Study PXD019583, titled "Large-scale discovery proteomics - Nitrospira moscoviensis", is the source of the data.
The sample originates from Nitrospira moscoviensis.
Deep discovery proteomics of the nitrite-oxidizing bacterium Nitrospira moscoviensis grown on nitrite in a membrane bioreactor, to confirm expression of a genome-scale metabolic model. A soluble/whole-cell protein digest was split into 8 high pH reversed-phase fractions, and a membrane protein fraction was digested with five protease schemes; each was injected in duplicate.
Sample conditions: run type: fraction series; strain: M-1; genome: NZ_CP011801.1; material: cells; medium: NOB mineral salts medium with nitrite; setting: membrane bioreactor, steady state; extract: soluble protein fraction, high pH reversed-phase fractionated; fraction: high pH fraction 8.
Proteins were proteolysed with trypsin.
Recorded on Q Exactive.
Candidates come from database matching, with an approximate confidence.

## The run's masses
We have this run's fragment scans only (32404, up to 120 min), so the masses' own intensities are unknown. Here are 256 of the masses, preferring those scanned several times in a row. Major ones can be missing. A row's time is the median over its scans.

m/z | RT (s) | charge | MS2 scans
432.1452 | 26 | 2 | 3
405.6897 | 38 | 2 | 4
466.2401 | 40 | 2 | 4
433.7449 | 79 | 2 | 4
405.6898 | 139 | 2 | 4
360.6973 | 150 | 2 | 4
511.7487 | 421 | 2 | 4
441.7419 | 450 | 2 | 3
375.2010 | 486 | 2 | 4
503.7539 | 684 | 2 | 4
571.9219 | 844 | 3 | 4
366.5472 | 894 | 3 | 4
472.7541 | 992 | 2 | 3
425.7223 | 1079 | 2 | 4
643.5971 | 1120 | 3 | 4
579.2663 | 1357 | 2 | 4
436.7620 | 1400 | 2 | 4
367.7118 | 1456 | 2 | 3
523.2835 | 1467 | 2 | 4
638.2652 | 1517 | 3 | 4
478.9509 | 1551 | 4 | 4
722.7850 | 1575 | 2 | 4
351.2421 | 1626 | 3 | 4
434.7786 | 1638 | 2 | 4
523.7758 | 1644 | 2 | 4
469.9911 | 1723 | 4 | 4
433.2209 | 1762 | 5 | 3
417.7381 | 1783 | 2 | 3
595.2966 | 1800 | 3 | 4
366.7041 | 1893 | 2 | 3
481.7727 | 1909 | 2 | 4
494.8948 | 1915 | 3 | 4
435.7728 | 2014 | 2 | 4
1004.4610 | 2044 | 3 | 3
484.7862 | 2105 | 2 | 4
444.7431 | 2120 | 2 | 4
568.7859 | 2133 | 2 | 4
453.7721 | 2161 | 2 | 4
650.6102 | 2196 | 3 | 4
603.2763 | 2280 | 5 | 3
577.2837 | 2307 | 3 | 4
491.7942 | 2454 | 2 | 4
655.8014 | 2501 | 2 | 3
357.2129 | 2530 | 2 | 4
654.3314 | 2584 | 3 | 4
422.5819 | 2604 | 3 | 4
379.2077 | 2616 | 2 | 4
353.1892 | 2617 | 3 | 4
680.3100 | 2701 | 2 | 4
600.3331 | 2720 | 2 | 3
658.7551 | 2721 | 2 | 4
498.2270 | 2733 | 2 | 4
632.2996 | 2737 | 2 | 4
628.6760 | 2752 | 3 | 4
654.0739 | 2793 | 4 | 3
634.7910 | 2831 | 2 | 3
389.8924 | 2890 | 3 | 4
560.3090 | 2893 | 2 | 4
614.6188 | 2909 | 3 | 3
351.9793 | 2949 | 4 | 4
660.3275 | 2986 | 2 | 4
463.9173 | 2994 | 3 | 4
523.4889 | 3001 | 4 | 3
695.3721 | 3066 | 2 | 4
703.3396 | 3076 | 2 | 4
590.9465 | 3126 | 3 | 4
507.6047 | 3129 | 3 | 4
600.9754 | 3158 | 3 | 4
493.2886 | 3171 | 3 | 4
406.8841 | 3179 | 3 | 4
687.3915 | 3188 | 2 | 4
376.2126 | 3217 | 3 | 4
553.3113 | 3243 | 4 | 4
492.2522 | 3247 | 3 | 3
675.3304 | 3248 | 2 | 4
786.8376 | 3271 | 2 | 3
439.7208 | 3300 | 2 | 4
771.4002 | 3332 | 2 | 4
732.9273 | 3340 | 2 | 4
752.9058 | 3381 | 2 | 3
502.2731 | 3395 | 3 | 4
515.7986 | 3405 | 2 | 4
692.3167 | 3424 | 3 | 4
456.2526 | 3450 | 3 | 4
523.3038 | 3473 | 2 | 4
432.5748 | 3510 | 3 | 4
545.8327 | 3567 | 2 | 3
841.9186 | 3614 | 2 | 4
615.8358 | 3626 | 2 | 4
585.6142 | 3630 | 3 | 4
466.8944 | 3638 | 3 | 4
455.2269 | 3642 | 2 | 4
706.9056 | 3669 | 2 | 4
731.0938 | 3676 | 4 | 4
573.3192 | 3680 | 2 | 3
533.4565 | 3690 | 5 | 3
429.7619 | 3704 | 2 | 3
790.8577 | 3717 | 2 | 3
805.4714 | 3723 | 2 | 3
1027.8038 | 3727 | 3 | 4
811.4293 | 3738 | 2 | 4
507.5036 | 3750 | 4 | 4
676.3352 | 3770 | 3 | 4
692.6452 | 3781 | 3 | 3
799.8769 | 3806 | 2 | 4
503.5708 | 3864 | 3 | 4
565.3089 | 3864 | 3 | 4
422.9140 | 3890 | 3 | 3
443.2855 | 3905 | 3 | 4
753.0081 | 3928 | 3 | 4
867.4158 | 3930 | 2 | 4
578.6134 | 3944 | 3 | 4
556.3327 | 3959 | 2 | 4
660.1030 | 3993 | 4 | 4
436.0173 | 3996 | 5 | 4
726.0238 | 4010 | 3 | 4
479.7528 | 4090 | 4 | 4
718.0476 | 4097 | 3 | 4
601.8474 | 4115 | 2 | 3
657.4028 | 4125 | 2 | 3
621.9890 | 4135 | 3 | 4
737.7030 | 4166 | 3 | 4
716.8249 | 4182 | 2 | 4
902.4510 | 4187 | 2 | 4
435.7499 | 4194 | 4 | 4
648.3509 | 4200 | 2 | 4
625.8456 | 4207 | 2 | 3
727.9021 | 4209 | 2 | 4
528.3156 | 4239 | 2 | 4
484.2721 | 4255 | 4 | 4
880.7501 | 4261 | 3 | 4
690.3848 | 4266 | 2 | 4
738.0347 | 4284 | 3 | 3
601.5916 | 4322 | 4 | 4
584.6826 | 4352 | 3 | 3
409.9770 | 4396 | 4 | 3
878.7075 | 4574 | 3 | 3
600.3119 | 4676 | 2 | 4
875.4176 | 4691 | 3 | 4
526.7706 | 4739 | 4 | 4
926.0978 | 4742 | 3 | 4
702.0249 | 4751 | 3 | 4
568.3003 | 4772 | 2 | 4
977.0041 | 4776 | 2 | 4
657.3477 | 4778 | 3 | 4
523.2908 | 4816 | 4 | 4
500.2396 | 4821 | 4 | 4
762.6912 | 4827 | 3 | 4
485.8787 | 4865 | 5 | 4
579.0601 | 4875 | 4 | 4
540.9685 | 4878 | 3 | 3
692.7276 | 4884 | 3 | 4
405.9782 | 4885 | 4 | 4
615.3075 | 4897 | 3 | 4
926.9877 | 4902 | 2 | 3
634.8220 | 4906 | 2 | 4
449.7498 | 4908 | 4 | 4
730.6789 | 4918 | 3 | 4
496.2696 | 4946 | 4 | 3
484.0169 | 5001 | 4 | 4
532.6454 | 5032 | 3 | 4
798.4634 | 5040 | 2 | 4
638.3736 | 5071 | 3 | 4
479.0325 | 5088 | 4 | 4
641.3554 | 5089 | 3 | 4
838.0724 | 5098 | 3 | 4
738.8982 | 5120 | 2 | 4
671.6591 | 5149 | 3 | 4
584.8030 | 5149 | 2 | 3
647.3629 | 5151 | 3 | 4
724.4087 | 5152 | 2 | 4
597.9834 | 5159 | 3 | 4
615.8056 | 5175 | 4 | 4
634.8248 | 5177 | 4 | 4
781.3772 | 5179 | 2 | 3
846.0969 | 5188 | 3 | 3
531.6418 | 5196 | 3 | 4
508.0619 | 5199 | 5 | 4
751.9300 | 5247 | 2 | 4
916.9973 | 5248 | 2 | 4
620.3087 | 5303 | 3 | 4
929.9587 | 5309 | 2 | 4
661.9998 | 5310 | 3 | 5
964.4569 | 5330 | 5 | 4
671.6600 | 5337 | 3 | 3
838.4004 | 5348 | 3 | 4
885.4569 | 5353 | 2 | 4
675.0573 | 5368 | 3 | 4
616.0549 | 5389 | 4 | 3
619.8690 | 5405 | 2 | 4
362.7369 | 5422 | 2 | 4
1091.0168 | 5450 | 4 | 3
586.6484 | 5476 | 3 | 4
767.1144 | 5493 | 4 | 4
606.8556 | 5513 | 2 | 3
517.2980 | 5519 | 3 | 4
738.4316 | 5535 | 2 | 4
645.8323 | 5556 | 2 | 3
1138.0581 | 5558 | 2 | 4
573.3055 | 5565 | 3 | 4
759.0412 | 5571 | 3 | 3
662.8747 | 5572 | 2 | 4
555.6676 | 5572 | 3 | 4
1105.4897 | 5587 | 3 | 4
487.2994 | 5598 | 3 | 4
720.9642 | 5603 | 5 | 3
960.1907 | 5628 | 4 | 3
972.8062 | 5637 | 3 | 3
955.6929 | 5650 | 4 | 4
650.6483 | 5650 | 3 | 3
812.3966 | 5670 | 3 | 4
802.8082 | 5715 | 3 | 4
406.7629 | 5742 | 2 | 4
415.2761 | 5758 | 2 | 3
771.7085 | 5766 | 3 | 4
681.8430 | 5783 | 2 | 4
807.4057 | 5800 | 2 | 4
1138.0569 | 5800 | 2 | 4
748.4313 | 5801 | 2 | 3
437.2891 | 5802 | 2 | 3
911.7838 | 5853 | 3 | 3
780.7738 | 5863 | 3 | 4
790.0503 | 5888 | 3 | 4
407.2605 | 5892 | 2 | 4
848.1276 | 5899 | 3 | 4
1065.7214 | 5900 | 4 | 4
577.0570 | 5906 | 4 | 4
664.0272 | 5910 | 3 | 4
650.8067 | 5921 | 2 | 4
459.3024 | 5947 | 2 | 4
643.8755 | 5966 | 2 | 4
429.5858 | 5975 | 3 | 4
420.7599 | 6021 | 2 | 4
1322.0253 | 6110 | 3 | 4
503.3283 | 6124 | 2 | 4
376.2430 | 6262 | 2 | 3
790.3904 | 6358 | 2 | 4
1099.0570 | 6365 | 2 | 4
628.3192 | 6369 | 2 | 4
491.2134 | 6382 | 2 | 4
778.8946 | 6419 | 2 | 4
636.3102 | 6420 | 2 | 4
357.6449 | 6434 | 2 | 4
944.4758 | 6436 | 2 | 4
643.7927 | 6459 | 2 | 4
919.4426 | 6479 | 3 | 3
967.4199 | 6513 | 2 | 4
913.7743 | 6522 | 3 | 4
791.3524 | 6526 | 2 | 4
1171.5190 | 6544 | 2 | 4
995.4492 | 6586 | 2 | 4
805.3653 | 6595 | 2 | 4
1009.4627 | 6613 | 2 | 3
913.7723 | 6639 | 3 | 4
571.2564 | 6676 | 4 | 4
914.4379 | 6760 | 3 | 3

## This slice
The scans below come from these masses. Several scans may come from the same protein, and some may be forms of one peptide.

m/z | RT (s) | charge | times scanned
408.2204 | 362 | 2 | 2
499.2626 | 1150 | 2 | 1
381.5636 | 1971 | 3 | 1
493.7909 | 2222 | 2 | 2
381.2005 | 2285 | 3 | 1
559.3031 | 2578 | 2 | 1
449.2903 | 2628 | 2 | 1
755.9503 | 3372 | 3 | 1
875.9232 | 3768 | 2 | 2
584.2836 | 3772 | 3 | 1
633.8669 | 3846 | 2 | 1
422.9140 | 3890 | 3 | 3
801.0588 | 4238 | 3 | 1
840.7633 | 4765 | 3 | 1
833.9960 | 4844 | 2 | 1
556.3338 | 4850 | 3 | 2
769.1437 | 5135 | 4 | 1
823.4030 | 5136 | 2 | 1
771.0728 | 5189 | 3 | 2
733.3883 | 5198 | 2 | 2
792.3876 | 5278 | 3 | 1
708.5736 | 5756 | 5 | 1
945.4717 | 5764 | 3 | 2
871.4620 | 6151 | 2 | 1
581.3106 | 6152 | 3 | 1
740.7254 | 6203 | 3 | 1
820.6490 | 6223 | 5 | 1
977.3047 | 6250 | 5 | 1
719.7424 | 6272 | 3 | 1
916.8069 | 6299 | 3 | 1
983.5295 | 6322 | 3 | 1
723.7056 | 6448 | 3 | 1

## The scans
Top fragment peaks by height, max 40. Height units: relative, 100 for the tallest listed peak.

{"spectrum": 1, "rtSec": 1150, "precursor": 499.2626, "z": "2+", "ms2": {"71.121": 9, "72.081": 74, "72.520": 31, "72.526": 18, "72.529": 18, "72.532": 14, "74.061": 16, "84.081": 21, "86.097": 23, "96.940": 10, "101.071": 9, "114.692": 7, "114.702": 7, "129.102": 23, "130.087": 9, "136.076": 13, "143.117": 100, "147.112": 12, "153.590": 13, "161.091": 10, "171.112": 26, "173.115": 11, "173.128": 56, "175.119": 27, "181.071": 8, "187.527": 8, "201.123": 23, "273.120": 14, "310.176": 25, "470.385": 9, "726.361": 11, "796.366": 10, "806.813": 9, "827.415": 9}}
Possible sequences: {"AVTSTVEYK": "99%"}
Peaks accounted for: 143.117 is a2, 72.081 is immonium V, 173.128 is internal-VT-CO, 171.112 is b2, 310.176 is y2, 129.102 is y1-H2O, 201.123 is internal-VT, 84.081 is immonium K-NH3, 74.061 is immonium T, 136.076 is immonium Y, 147.112 is y1, 726.361 is y6, 827.415 is y7, 130.087 is y1-NH3

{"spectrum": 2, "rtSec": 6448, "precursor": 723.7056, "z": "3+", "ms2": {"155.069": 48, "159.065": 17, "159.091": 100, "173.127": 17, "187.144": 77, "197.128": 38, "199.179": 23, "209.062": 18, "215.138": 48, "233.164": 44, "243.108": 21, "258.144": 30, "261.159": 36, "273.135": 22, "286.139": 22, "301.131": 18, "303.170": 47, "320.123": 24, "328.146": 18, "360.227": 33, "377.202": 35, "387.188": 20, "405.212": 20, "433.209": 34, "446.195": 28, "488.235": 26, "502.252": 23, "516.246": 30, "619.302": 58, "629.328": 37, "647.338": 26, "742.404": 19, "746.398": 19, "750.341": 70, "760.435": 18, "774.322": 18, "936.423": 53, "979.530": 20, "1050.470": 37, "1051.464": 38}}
Possible sequences: {"ITLGDFLVFINWMNQTEK": "90%"}
Peaks accounted for: 159.091 is immonium W, 187.144 is a2, 750.341 is y6, 619.302 is y5, 936.423 is y7, 215.138 is b2, 233.164 is internal-FL-CO, 197.128 is b2-H2O, 1051.464 is y8 iso1, 629.328 is b6-H2O, 1050.470 is y8, 261.159 is internal-FL, 377.202 is y3, 433.209 is internal-LGDF, 360.227 is internal-FLV, 258.144 is y2-H2O, 647.338 is b6, 488.235 is y4-NH3, 320.123 is internal-GDF, 273.135 is internal-NW-CO, 286.139 is internal-LGD, 243.108 is internal-NQ, 387.188 is internal-TLGD, 742.404 is b7-H2O, 301.131 is internal-NW

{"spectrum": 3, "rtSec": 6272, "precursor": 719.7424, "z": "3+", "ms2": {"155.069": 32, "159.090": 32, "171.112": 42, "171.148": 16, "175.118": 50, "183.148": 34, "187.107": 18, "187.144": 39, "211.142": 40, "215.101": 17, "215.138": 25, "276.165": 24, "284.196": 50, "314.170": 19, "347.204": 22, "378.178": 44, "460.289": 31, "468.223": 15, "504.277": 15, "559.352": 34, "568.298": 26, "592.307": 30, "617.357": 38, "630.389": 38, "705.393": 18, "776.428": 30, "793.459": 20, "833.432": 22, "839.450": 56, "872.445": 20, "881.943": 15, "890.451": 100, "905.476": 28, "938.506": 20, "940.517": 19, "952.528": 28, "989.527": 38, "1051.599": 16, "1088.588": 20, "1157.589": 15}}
Possible sequences: {"TLGTLISSGVPLLEALTIC(+57.02)AK": "90%"}
Peaks accounted for: 378.178 is y3, 187.144 is a2, 592.307 is y5, 776.428 is y7, 905.476 is y8, 215.138 is b2, 705.393 is y6

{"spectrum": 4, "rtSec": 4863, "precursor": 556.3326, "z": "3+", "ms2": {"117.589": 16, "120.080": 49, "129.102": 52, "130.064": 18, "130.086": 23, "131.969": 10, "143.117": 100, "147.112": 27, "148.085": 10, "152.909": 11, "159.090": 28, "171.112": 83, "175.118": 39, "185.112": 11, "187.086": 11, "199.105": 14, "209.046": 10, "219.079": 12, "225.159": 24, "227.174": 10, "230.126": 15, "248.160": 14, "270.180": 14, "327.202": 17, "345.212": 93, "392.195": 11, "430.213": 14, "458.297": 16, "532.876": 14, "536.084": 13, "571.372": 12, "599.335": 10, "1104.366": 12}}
Possible sequences: {"GLVAWDKVNLILPTK": "99%"}
Peaks accounted for: 143.117 is a2, 345.212 is y3, 171.112 is b2, 129.102 is y1-H2O, 159.090 is immonium W, 147.112 is y1, 130.086 is y1-NH3, 327.202 is y3-H2O, 458.297 is y4, 248.160 is y2, 270.180 is b3, 199.105 is internal-PT, 227.174 is internal-LI

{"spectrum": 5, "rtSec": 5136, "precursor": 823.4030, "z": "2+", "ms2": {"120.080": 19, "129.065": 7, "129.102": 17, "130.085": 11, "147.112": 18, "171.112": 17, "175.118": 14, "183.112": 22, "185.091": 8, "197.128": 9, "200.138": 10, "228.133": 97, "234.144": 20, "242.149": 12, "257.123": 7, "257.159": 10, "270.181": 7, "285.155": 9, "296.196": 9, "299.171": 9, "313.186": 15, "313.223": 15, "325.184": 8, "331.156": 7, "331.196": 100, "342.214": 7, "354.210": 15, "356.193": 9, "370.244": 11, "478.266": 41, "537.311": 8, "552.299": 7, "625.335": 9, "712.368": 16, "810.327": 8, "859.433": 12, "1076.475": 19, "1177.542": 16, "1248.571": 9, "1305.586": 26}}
Possible sequences: {"AGVLGATGC(+57.02)FSFFPSK": "99%"}
Peaks accounted for: 331.196 is y3, 228.133 is b3, 478.266 is y4, 1305.586 is y12, 234.144 is y2, 120.080 is immonium F, 1076.475 is y9, 147.112 is y1, 129.102 is y1-H2O, 171.112 is internal-LG, 1177.542 is y10, 712.368 is y6, 313.186 is y3-H2O, 859.433 is y7, 242.149 is internal-LGA, 130.085 is y1-NH3, 200.138 is a3, 625.335 is y5, 1248.571 is y11, 185.091 is internal-PS, 129.065 is b2, 270.181 is internal-GVL

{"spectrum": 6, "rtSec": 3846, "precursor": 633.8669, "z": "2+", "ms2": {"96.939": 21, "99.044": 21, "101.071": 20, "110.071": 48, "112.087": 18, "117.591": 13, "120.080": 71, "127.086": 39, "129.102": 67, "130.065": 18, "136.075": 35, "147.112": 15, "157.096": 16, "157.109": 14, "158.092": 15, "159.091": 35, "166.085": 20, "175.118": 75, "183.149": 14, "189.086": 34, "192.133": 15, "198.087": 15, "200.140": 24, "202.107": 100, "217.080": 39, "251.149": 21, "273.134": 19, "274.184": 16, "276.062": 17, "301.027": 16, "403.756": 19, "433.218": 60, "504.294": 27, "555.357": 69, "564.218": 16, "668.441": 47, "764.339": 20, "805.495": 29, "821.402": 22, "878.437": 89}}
Possible sequences: {"VGSAFHLPLLGR": "90%"}
Peaks accounted for: 175.118 is y1, 120.080 is immonium F, 555.357 is y5, 129.102 is a2, 110.071 is immonium H, 668.441 is y6, 805.495 is y7, 112.087 is immonium R-NH3, 157.096 is b2, 158.092 is y1-NH3, 157.109 is y1-H2O

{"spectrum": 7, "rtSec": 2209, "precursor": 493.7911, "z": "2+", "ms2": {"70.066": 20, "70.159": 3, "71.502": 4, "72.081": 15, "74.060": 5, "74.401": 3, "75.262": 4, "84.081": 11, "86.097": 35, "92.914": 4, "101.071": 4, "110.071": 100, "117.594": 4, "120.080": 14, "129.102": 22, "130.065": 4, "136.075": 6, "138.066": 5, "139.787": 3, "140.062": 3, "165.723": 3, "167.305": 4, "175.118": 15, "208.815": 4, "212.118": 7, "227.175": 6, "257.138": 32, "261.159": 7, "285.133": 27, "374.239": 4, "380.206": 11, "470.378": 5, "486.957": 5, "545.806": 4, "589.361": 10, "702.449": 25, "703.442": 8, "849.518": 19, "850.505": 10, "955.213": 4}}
Possible sequences: {"HFILLTSR": "99%"}
Peaks accounted for: 110.071 is immonium H, 86.097 is immonium L/I, 257.138 is a2, 285.133 is b2, 702.449 is y6, 849.518 is y7, 175.118 is y1, 120.080 is immonium F, 380.206 is b3-H2O, 589.361 is y5, 261.159 is internal-FI, 227.175 is internal-IL, 74.060 is immonium T, 374.239 is internal-FIL

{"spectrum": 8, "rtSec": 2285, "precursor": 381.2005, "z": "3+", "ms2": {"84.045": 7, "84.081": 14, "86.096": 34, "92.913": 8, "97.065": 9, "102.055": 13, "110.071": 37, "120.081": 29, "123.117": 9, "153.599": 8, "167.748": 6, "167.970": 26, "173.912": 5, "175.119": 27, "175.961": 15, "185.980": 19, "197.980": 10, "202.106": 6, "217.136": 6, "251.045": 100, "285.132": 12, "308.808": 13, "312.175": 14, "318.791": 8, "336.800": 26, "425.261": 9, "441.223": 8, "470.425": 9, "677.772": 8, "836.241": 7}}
Possible sequences: {"HFGVEFIHR": "99%"}
Peaks accounted for: 110.071 is immonium H, 86.096 is immonium L/I, 120.081 is immonium F, 175.119 is y1, 312.175 is y2, 102.055 is immonium E, 285.132 is b2, 425.261 is y3, 441.223 is b4, 84.045 is immonium E-H2O

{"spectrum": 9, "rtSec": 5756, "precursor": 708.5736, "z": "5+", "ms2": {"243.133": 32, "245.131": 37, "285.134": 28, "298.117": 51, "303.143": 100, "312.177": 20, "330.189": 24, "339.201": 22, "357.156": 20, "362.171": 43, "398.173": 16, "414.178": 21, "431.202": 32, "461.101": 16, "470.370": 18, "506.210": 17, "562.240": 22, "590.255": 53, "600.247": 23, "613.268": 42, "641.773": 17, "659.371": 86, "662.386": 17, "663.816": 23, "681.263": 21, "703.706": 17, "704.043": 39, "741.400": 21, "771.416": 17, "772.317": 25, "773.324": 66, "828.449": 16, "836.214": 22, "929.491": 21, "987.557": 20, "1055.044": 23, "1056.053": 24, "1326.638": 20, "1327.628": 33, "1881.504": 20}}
Possible sequences: {"DLKDGIAASGFLELPMQVDHSITLSQLPLHHR": "60%"}
Peaks accounted for: 659.371 is y5, 704.043 is y18^3+ iso1, 330.189 is y5^2+, 1055.044 is y18^2+, 339.201 is b3-H2O, 741.400 is y19^3+, 312.177 is y2, 987.557 is y8, 703.706 is y18^3+

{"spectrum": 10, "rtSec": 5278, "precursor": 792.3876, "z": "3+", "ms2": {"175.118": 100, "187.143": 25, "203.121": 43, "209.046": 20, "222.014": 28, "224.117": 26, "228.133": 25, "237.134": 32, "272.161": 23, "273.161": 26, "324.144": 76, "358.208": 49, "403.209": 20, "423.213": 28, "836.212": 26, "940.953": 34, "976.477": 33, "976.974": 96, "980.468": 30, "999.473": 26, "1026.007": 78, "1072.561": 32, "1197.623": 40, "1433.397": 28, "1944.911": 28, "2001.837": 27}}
Possible sequences: {"WHVAGPWSTALRPEFYWDR at M+1": "60%"}
Peaks accounted for: 175.118 is y1, 976.974 is y16^2+ iso1, 1026.007 is y17^2+, 324.144 is b2, 940.953 is y15^2+, 976.477 is y16^2+, 423.213 is b3, 228.133 is internal-VAG

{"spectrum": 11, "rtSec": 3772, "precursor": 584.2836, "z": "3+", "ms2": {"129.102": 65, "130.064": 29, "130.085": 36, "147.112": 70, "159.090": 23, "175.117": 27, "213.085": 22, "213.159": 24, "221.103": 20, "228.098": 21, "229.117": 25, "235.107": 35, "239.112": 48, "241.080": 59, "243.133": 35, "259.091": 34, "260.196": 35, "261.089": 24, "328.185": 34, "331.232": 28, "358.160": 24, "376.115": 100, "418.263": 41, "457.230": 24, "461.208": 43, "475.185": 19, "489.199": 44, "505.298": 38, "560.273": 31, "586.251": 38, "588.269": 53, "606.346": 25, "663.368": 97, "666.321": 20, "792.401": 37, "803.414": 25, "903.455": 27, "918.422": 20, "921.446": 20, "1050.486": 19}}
Possible sequences: {"MEDLVIEEEGTSSALK": "99%"}
Peaks accounted for: 376.115 is b3, 663.368 is y7, 147.112 is y1, 129.102 is y1-H2O, 241.080 is internal-EE-H2O, 588.269 is b5, 489.199 is b4, 461.208 is a4, 418.263 is y4, 505.298 is y5, 792.401 is y8, 130.085 is y1-NH3, 243.133 is internal-IE, 260.196 is y2, 259.091 is internal-EE, 328.185 is internal-DLV, 560.273 is a5, 331.232 is y3, 606.346 is y6, 229.117 is internal-DL, 457.230 is internal-EDLV, 213.159 is internal-LV, 261.089 is b2, 358.160 is internal-EDL, 921.446 is y9, 1050.486 is y10

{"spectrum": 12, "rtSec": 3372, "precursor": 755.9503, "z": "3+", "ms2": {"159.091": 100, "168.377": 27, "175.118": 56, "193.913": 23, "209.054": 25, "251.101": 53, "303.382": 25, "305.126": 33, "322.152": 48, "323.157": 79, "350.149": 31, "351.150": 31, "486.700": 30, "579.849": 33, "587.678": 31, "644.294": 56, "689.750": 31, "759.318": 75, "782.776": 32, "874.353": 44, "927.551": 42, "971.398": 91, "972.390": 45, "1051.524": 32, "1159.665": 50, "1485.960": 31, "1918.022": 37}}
Possible sequences: no confident match

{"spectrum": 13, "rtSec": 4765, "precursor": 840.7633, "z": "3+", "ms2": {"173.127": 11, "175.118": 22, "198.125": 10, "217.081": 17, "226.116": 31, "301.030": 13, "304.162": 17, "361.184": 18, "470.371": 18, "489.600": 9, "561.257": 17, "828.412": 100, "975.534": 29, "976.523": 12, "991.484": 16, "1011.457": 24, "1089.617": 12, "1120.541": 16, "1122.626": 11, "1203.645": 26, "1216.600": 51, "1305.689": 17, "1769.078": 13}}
Possible sequences: {"FNRPIVTFIDTPGAYPGIGAEER": "90%"}
Peaks accounted for: 828.412 is y8, 1216.600 is y12, 226.116 is internal-PGA, 975.534 is b8, 1203.645 is b10, 175.118 is y1, 217.081 is internal-DT, 561.257 is y5, 304.162 is y2, 991.484 is y9

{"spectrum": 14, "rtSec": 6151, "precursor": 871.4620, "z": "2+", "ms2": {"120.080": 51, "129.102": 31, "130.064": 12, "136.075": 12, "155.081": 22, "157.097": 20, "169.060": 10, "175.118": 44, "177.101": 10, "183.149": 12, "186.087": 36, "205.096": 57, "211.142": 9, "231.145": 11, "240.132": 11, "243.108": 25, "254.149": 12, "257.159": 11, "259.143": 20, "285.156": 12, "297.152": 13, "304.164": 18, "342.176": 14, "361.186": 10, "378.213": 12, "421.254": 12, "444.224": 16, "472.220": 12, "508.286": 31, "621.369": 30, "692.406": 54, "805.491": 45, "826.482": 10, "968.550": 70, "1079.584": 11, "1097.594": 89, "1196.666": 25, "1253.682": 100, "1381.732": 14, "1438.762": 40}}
Possible sequences: {"FGVGQGVEYLALSFVR": "99%"}
Peaks accounted for: 1253.682 is y11, 1097.594 is y9, 968.550 is y8, 205.096 is b2, 692.406 is y6, 120.080 is immonium F, 805.491 is y7, 175.118 is y1, 1438.762 is y13, 186.087 is internal-GQ, 508.286 is y4, 129.102 is internal-GV-CO, 621.369 is y5, 243.108 is internal-GQG, 1196.666 is y10, 157.097 is internal-GV, 304.164 is b3, 342.176 is internal-GVGQ, 1381.732 is y12, 285.156 is internal-VGQ, 421.254 is y3, 472.220 is b5-NH3, 136.075 is immonium Y, 1079.584 is y9-H2O, 257.159 is y2-NH3, 361.186 is b4, 177.101 is a2

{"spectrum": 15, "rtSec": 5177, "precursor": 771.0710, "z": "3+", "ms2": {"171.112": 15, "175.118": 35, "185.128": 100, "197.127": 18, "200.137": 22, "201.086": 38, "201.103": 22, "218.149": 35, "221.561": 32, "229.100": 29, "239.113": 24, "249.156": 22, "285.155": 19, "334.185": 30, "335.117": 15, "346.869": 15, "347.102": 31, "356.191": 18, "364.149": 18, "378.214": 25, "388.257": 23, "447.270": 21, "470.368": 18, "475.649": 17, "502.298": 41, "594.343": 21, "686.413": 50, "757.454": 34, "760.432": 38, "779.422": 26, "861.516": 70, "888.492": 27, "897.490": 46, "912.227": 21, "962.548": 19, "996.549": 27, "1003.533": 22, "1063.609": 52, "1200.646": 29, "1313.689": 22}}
Possible sequences: {"AIIPVHLFGQC(+57.02)ADMAAINGIAK at M+1": "90%"}
Peaks accounted for: 185.128 is b2, 686.413 is y7, 502.298 is y5, 218.149 is y2, 757.454 is y8, 347.102 is internal-C(+57.02)AD, 334.185 is internal-PVH, 888.492 is y9, 388.257 is y4, 1003.533 is y10, 200.137 is y2-H2O, 447.270 is internal-IPVH, 285.155 is internal-ING, 356.191 is internal-AING

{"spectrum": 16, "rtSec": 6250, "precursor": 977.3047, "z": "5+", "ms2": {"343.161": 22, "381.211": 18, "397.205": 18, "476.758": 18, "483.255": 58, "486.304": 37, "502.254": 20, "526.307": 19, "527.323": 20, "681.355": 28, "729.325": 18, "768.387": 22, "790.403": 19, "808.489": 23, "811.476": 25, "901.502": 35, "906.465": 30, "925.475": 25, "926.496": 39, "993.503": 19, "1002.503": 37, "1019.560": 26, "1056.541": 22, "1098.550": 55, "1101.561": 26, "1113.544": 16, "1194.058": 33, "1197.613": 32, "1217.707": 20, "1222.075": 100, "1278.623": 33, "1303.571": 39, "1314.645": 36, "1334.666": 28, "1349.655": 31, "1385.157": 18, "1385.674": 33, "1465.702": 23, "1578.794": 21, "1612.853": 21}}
Possible sequences: unassigned

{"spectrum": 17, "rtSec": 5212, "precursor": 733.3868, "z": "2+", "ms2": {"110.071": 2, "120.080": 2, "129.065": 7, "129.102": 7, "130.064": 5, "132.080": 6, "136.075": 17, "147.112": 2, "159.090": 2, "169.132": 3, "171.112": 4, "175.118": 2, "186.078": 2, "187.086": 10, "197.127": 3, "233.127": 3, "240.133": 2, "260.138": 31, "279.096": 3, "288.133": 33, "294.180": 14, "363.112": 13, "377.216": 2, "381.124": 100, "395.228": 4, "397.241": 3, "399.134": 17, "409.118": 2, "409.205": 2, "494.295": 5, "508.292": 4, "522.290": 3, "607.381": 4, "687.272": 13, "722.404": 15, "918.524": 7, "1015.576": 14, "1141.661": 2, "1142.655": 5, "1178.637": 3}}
Possible sequences: {"TWYPPVTVIDFK": "99%"}
Peaks accounted for: 288.133 is b2, 260.138 is a2, 136.075 is immonium Y, 722.404 is y6, 294.180 is y2, 1015.576 is y9, 129.102 is y1-H2O, 918.524 is y8, 494.295 is internal-PPVTV, 508.292 is y9^2+, 395.228 is internal-PPVT, 607.381 is internal-PPVTVI, 522.290 is y4, 1178.637 is y10, 397.241 is internal-PVTV, 147.112 is y1, 120.080 is immonium F, 159.090 is immonium W, 409.205 is y3

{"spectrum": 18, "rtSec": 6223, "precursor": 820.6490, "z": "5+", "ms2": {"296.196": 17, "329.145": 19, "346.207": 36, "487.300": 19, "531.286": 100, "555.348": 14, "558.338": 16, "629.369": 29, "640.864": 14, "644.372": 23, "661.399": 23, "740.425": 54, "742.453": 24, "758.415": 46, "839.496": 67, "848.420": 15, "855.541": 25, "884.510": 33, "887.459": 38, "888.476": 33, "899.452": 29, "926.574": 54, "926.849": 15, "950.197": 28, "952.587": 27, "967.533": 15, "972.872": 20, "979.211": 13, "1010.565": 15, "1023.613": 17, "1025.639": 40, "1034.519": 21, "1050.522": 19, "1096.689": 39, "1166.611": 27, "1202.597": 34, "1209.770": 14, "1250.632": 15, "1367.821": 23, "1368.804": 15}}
Possible sequences: {"KLALEANVIAQEAQLGQLLSHLHANIASLYENLGQAQK at M+2": "85%"}
Peaks accounted for: 531.286 is y5, 839.496 is b8, 740.425 is b7, 758.415 is y7, 887.459 is y8, 346.207 is y3, 888.476 is b25^3+, 952.587 is b9, 644.372 is y6, 1050.522 is y9, 329.145 is internal-AQE, 1023.613 is b10, 296.196 is b3-NH3, 1250.632 is y11, 555.348 is b5, 640.864 is b12^2+

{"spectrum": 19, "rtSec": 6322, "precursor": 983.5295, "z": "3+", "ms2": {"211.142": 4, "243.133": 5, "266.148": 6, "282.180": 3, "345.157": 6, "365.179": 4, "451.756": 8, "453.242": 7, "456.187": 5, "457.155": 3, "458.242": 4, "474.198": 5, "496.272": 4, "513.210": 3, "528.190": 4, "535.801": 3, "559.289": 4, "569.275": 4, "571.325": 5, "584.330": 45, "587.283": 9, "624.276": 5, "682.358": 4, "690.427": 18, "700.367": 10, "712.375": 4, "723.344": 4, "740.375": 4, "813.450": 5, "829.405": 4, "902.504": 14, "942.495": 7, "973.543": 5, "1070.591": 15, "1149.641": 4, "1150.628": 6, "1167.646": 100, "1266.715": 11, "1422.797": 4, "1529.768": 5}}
Possible sequences: not identified

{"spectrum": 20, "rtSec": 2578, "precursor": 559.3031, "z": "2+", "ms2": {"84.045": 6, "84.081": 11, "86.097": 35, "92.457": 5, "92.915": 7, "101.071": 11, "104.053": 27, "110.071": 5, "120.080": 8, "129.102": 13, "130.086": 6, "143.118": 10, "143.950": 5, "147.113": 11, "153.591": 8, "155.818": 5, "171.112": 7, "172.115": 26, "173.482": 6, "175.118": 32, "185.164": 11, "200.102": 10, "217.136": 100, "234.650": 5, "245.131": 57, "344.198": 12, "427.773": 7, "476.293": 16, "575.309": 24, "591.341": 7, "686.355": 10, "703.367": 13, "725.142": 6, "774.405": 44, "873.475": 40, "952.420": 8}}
Possible sequences: {"MLVAQAISER": "99%"}
Peaks accounted for: 217.136 is a2, 245.131 is b2, 774.405 is y7, 873.475 is y8, 86.097 is immonium L/I, 175.118 is y1, 104.053 is immonium M, 575.309 is y5, 703.367 is y6, 344.198 is b3, 101.071 is immonium Q, 200.102 is internal-AQ, 143.118 is internal-VA-CO, 171.112 is internal-VA, 84.045 is immonium E-H2O

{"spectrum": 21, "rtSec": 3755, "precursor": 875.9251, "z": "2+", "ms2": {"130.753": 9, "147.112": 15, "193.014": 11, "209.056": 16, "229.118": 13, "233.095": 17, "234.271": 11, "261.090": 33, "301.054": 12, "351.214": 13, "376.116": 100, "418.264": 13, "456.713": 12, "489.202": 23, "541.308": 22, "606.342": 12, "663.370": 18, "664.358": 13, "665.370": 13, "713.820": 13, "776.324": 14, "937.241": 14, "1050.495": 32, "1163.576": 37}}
Same neutral mass as scan 11, at another charge and at about the same time. Recurring here: scan 11's b2, b3, b4, y1, y4, y6, y7 and y10.
Possible sequences: {"MEDLVIEEEGTSSALK": "99%"}
Peaks accounted for: 376.116 is b3, 1163.576 is y11, 261.090 is b2, 1050.495 is y10, 489.202 is b4, 663.370 is y7, 233.095 is a2, 147.112 is y1, 229.118 is internal-DL, 418.264 is y4, 606.342 is y6

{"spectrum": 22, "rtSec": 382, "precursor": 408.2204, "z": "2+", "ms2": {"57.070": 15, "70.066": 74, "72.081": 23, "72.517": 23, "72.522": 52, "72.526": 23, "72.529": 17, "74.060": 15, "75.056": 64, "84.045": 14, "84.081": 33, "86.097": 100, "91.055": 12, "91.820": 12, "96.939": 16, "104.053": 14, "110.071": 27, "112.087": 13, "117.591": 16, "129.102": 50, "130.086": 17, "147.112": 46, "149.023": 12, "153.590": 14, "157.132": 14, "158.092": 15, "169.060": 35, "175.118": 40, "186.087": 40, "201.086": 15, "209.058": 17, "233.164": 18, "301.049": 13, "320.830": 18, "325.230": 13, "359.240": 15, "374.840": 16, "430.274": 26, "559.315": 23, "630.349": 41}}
Possible sequences: {"GQAEAIAR": "99%"}
Peaks accounted for: 86.097 is immonium L/I, 630.349 is y6, 175.118 is y1, 186.087 is b2, 169.060 is b2-NH3, 430.274 is y4, 559.315 is y5, 359.240 is y3, 158.092 is a2, 84.045 is immonium E-H2O, 112.087 is immonium R-NH3

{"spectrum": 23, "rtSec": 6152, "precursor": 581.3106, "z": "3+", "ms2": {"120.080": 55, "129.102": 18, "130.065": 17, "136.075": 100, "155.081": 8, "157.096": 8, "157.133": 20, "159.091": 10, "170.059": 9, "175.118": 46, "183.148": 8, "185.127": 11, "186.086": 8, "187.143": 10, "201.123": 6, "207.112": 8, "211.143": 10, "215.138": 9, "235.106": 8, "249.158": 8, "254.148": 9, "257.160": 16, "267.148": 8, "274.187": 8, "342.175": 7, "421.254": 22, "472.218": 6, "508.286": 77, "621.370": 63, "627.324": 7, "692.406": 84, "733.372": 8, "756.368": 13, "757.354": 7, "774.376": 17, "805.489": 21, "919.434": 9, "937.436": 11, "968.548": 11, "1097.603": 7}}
Same neutral mass as scan 14, in a different charge state and at about the same time. Recurring here: scan 14's y1, y3, y4, y5, y6, y7, y8 and y9.
Possible sequences: {"FGVGQGVEYLALSFVR": "99%"}
Peaks accounted for: 136.075 is immonium Y, 692.406 is y6, 508.286 is y4, 621.370 is y5, 120.080 is immonium F, 175.118 is y1, 421.254 is y3, 805.489 is y7, 157.133 is internal-LA-CO, 129.102 is internal-GV-CO, 774.376 is b8, 257.160 is y2-NH3, 756.368 is b8-H2O, 937.436 is b9, 185.127 is internal-LA, 968.548 is y8, 919.434 is b9-H2O, 274.187 is y2, 157.096 is internal-GV, 207.112 is internal-SF-CO, 186.086 is internal-GQ, 235.106 is internal-SF, 1097.603 is y9, 342.175 is internal-GVGQ, 627.324 is b7-H2O, 757.354 is b8-NH3, 201.123 is internal-LS, 472.218 is b5-NH3

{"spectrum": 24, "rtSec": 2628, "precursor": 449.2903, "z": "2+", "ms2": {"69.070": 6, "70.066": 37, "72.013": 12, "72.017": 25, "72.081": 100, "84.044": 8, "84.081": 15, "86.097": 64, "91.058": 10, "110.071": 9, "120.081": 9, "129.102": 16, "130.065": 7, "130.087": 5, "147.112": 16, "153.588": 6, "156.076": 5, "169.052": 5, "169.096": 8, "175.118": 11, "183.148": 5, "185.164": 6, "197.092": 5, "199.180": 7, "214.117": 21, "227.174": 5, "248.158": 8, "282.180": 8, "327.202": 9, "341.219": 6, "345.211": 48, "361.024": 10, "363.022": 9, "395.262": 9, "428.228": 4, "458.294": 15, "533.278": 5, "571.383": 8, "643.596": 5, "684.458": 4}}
Relative to scan 4, the neutral mass is about 769.41 Da lighter. The peaks in common include that scan's y1, y2, y3 and y4.
Possible sequences: {"VNLILPTK": "99%"}
Peaks accounted for: 72.081 is immonium V, 86.097 is immonium L/I, 345.211 is y3, 70.066 is immonium P, 214.117 is b2, 129.102 is y1-H2O, 147.112 is y1, 458.294 is y4, 84.081 is immonium K-NH3, 327.202 is b3, 248.158 is y2, 571.383 is y5, 199.180 is internal-LI-CO, 341.219 is internal-NLI, 227.174 is internal-LI, 197.092 is b2-NH3, 130.087 is y1-NH3, 684.458 is y6

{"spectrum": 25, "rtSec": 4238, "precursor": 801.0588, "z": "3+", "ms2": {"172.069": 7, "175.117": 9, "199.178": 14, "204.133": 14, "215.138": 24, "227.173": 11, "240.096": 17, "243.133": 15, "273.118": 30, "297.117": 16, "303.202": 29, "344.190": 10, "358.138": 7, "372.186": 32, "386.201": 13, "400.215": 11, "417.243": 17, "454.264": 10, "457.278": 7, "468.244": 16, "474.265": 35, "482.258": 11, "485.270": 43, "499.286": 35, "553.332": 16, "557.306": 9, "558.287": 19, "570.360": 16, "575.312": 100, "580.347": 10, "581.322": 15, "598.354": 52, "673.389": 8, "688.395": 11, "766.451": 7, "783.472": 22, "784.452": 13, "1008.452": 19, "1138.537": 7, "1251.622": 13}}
Possible sequences: {"ELIENGGYSSVLNDSLQYKDR at M+1": "80%"}
Peaks accounted for: 273.118 is y2-NH3, 215.138 is a2, 243.133 is b2, 1251.622 is y10, 175.117 is y1, 1138.537 is y9

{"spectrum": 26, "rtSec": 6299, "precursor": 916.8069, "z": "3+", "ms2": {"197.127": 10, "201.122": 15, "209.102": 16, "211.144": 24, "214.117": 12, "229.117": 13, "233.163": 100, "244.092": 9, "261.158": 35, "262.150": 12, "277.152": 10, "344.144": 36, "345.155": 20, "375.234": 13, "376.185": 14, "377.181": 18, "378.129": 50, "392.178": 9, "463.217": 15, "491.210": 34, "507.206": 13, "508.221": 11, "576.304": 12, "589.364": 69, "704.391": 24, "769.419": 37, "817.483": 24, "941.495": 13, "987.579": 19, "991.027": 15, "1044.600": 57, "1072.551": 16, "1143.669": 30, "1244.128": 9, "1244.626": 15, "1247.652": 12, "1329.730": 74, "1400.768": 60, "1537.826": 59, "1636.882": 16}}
Possible sequences: {"IFDDLYVNMVHAGEVGGLLDTILSR at M+1": "99%"}
Peaks accounted for: 233.163 is a2, 1329.730 is y13, 589.364 is y5, 1400.768 is y14, 1537.826 is y15, 1044.600 is y10, 378.129 is internal-FDD, 769.419 is y15^2+, 344.144 is internal-DDL, 261.158 is b2, 491.210 is b4, 1143.669 is y11, 704.391 is y6, 345.155 is internal-VNM, 987.579 is y9, 377.181 is internal-YVN, 1072.551 is y20^2+, 1636.882 is y16, 209.102 is internal-HA, 201.122 is internal-LS, 1244.626 is y23^2+ iso1, 463.217 is a4, 991.027 is y19^2+, 376.185 is b3, 941.495 is y18^2+, 229.117 is internal-DL, 375.234 is y3, 507.206 is internal-DDLY, 214.117 is internal-VN, 262.150 is y2, 508.221 is internal-YVNM, 277.152 is internal-LY, 392.178 is internal-DLY, 1244.128 is y23^2+

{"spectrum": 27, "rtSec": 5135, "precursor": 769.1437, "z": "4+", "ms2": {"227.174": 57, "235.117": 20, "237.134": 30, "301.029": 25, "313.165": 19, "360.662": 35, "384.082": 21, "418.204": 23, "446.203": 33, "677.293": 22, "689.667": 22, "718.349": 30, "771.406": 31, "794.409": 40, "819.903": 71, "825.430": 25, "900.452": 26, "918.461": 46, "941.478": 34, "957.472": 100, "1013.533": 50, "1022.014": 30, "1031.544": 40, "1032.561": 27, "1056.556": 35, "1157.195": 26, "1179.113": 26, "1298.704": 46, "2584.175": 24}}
Possible sequences: {"(-17.03)-QAGLLDHVTLPAVHPSNFHVYNQYTIR": "90%"}
Peaks accounted for: 957.472 is y7, 819.903 is y13^2+, 227.174 is internal-LL, 1013.533 is b10-H2O, 918.461 is b9, 1298.704 is b13, 1031.544 is b10, 794.409 is y6, 1056.556 is y8, 446.203 is internal-PSNF, 237.134 is internal-HV, 718.349 is b7, 1022.014 is y17^2+, 900.452 is b9-H2O, 235.117 is internal-HP

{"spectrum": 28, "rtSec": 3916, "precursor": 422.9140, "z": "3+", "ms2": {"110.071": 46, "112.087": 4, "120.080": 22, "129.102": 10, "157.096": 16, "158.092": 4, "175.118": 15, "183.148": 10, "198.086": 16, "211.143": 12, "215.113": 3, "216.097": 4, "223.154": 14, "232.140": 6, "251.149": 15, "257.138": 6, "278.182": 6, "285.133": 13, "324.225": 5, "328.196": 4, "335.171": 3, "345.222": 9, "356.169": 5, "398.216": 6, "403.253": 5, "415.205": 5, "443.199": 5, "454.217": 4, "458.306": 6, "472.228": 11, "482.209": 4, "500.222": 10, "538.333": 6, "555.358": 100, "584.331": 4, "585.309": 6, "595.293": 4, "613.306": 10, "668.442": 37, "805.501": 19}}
The same neutral mass as scan 6, at another charge. The peaks in common include that scan's b2, y1, y5, y6 and y7.
Possible sequences: {"VGSAFHLPLLGR": "99%"}
Peaks accounted for: 555.358 is y5, 110.071 is immonium H, 668.442 is y6, 120.080 is immonium F, 805.501 is y7, 157.096 is b2, 198.086 is internal-GSA-H2O, 251.149 is internal-HL, 175.118 is y1, 223.154 is internal-HL-CO, 285.133 is internal-FH, 211.143 is internal-LP, 129.102 is a2, 183.148 is internal-LP-CO, 345.222 is y3, 232.140 is y2, 278.182 is y5^2+, 398.216 is internal-FHL, 257.138 is internal-FH-CO, 538.333 is y5-NH3, 458.306 is y4, 443.199 is internal-SAFH, 356.169 is internal-AFH, 403.253 is y7^2+, 324.225 is internal-LPL, 216.097 is internal-GSA, 584.331 is y11^2+, 158.092 is y1-NH3, 112.087 is immonium R-NH3, 328.196 is y3-NH3, 215.113 is y2-NH3

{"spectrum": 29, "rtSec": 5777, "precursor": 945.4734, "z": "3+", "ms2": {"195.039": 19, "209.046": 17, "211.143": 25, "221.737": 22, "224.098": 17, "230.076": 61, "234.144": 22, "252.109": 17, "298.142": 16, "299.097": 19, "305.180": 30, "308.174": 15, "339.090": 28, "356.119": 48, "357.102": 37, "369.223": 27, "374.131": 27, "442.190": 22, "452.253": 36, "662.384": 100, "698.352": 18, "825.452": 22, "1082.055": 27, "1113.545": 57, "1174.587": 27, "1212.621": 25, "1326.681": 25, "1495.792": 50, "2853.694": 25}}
Possible sequences: {"DNSGLNASSVLSGHGILVC(+57.02)QYPLFASK": "90%"}
Peaks accounted for: 662.384 is y6, 230.076 is b2, 1113.545 is y9, 1495.792 is y13, 356.119 is b4-H2O, 357.102 is b4-NH3, 452.253 is y4, 305.180 is y3, 1082.055 is y20^2+, 1174.587 is y22^2+, 374.131 is b4, 211.143 is internal-PL, 1212.621 is y10, 234.144 is y2, 825.452 is y7, 299.097 is b3-H2O, 252.109 is internal-GHG

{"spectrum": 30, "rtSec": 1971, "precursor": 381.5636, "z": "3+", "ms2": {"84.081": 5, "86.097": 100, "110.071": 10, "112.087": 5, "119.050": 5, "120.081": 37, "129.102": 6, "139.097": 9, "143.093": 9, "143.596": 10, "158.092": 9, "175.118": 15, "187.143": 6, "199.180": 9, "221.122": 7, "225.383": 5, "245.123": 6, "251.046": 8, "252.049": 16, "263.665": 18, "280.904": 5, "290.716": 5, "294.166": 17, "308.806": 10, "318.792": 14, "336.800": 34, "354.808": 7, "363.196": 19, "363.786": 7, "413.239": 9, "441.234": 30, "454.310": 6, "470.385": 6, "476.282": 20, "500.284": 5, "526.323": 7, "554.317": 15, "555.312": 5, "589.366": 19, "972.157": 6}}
Compared with scan 7, the neutral mass is about 156.10 Da heavier. Shared peaks include scan 7's y1 and y5. Shifted by that mass: scan 7's b2 to 441.234 (b3 here).
Possible sequences: {"RHFILLTSR": "99%"}
Peaks accounted for: 86.097 is immonium L/I, 120.081 is immonium F, 441.234 is b3, 476.282 is y4, 363.196 is y3, 589.366 is y5, 294.166 is b2, 175.118 is y1, 554.317 is b4, 110.071 is immonium H, 413.239 is a3, 158.092 is y1-NH3, 526.323 is a4, 221.122 is b3^2+, 245.123 is y2-NH3, 112.087 is immonium R-NH3

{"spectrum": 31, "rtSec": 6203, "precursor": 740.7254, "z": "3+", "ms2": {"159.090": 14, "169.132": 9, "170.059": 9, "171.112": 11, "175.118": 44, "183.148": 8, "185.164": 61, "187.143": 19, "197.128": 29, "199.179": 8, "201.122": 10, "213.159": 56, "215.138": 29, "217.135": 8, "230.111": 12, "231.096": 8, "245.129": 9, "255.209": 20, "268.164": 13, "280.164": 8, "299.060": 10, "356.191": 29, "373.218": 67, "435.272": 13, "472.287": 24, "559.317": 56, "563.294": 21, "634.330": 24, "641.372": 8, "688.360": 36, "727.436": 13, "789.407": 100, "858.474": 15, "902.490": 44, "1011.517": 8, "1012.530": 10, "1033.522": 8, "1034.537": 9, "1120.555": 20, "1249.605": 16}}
Possible sequences: {"VIITATQMLESMITESVPTR": "99%"}
Peaks accounted for: 789.407 is y7, 373.218 is y3, 185.164 is a2, 213.159 is b2, 559.317 is y5, 175.118 is y1, 902.490 is y8, 688.360 is y6, 197.128 is internal-VP, 356.191 is y3-NH3, 215.138 is internal-IT, 472.287 is y4, 1120.555 is y10, 187.143 is internal-IT-CO, 1249.605 is y11, 858.474 is b8, 727.436 is b7, 230.111 is internal-TQ, 169.132 is internal-VP-CO, 245.129 is internal-ML, 231.096 is internal-TE, 280.164 is y5^2+, 217.135 is internal-ML-CO, 1033.522 is y9

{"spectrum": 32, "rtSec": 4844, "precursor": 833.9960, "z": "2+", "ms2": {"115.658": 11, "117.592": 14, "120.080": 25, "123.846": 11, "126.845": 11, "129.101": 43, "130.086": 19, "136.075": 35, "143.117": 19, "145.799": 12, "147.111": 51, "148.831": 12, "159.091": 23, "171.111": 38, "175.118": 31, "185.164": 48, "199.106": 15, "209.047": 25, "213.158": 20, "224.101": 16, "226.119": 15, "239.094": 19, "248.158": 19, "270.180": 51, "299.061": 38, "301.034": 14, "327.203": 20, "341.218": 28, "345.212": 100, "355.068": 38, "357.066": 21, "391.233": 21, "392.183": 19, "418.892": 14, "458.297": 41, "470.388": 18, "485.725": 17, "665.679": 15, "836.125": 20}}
Same neutral mass as scan 4, at another charge and at about the same time. The peaks in common include that scan's b2, b3, y1, y2, y3 and y4.
Possible sequences: {"GLVAWDKVNLILPTK": "99%"}
Peaks accounted for: 345.212 is y3, 270.180 is b3, 147.111 is y1, 185.164 is internal-LV-CO, 129.101 is y1-H2O, 458.297 is y4, 171.111 is b2, 341.218 is b4, 159.091 is immonium W, 327.203 is y3-H2O, 213.158 is internal-LV, 143.117 is a2, 248.158 is y2, 130.086 is y1-NH3, 199.106 is internal-PT

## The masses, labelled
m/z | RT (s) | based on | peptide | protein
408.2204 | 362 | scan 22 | GQAEAIAR | accA
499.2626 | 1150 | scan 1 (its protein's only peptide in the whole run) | AVTSTVEYK | Porin (A0A0K2GJ45) (rests on one peptide)
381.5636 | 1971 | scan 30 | RHFILLTSR | Uncharacterized protein (A0A0K2GH91)
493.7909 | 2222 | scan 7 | HFILLTSR | Uncharacterized protein (A0A0K2GH91)
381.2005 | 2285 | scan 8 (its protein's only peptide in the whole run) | HFGVEFIHR | Response regulatory domain-containing protein (A0A0K2G7Y6) (rests on one peptide)
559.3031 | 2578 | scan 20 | MLVAQAISER | PIN domain-containing protein (A0A0K2GE00)
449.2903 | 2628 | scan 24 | VNLILPTK | Uncharacterized protein (A0A0K2GH91)
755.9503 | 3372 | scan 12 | not assigned | -
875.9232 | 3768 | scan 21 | MEDLVIEEEGTSSALK | Uncharacterized protein (A0A0K2G7A8)
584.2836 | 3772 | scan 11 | MEDLVIEEEGTSSALK | Uncharacterized protein (A0A0K2G7A8)
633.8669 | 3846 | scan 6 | VGSAFHLPLLGR | DUF4261 domain-containing protein (A0A0K2GIA8)
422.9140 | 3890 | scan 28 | VGSAFHLPLLGR | DUF4261 domain-containing protein (A0A0K2GIA8)
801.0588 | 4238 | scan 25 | ELIENGGYSSVLNDSLQYKDR at M+1 (uncertain) | Uncharacterized protein (A0A0K2GH91), if the peptide is right
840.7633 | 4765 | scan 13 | FNRPIVTFIDTPGAYPGIGAEER | accA
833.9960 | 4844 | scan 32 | GLVAWDKVNLILPTK | Uncharacterized protein (A0A0K2GH91)
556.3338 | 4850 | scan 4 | GLVAWDKVNLILPTK | Uncharacterized protein (A0A0K2GH91)
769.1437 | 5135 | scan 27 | (-17.03)-QAGLLDHVTLPAVHPSNFHVYNQYTIR | degT
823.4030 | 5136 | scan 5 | AGVLGATGC(+57.02)FSFFPSK | degT
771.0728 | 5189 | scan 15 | AIIPVHLFGQC(+57.02)ADMAAINGIAK at M+1 | degT
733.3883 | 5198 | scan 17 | TWYPPVTVIDFK | EfeO-type cupredoxin-like domain-containing protein (A0A0K2GIV1)
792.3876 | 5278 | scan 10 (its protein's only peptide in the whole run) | WHVAGPWSTALRPEFYWDR at M+1 (uncertain) | Porin (A0A0K2GJ45), if the peptide is right (rests on one peptide)
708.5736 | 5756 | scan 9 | DLKDGIAASGFLELPMQVDHSITLSQLPLHHR (uncertain) | PIN domain-containing protein (A0A0K2GE00), if the peptide is right
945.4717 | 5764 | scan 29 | DNSGLNASSVLSGHGILVC(+57.02)QYPLFASK | Uncharacterized protein (A0A0K2GH91)
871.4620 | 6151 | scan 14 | FGVGQGVEYLALSFVR | pyk
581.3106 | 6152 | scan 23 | FGVGQGVEYLALSFVR | pyk
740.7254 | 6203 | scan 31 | VIITATQMLESMITESVPTR | pyk
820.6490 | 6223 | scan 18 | KLALEANVIAQEAQLGQLLSHLHANIASLYENLGQAQK at M+2 | Uncharacterized protein (A0A0K2G7A8)
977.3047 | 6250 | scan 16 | not assigned | -
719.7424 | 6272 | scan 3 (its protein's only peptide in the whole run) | TLGTLISSGVPLLEALTIC(+57.02)AK | pilC (rests on one peptide)
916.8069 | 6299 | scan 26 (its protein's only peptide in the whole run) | IFDDLYVNMVHAGEVGGLLDTILSR at M+1 | pilC (rests on one peptide)
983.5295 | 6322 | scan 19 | not assigned | -
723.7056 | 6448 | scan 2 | ITLGDFLVFINWMNQTEK | Uncharacterized protein (A0A0K2G7A8)

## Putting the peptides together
- Scans 2, 11, 18 and 21: 3 peptides of Uncharacterized protein (NITMOv2_0316, A0A0K2G7A8). These scans cover residues 1-34 and 74-111 of its 125 residues.
- Scans 3 and 26: 2 peptides of Type IV pilus biogenesis protein PilC (pilC, A0A0K2G7Z0). These scans cover residues 124-148 and 276-296 of its 404 residues.
- Scans 4, 7, 24, 29, 30 and 32: 5 peptides of Uncharacterized protein (NITMOv2_3585, A0A0K2GH91). These scans cover residues 36-77 and 141-149 of its 191 residues. Scan 25 may belong here too.
- Scans 5, 15 and 27: 3 peptides of Pleiotropic regulatory protein (degT, A0A0K2GGR5). These scans cover residues 127-148, 171-186 and 266-292 of its 372 residues.
- Scans 13 and 22: 2 peptides of Acetyl-coenzyme A carboxylase carboxyl transferase subunit alpha (accA, A0A0K2GBY5). These scans cover residues 148-178 of its 321 residues.
- Scans 14, 23 and 31: 2 peptides of Pyruvate kinase (pyk, A0A0K2GJ54). These scans cover residues 204-219 and 296-315 of its 496 residues.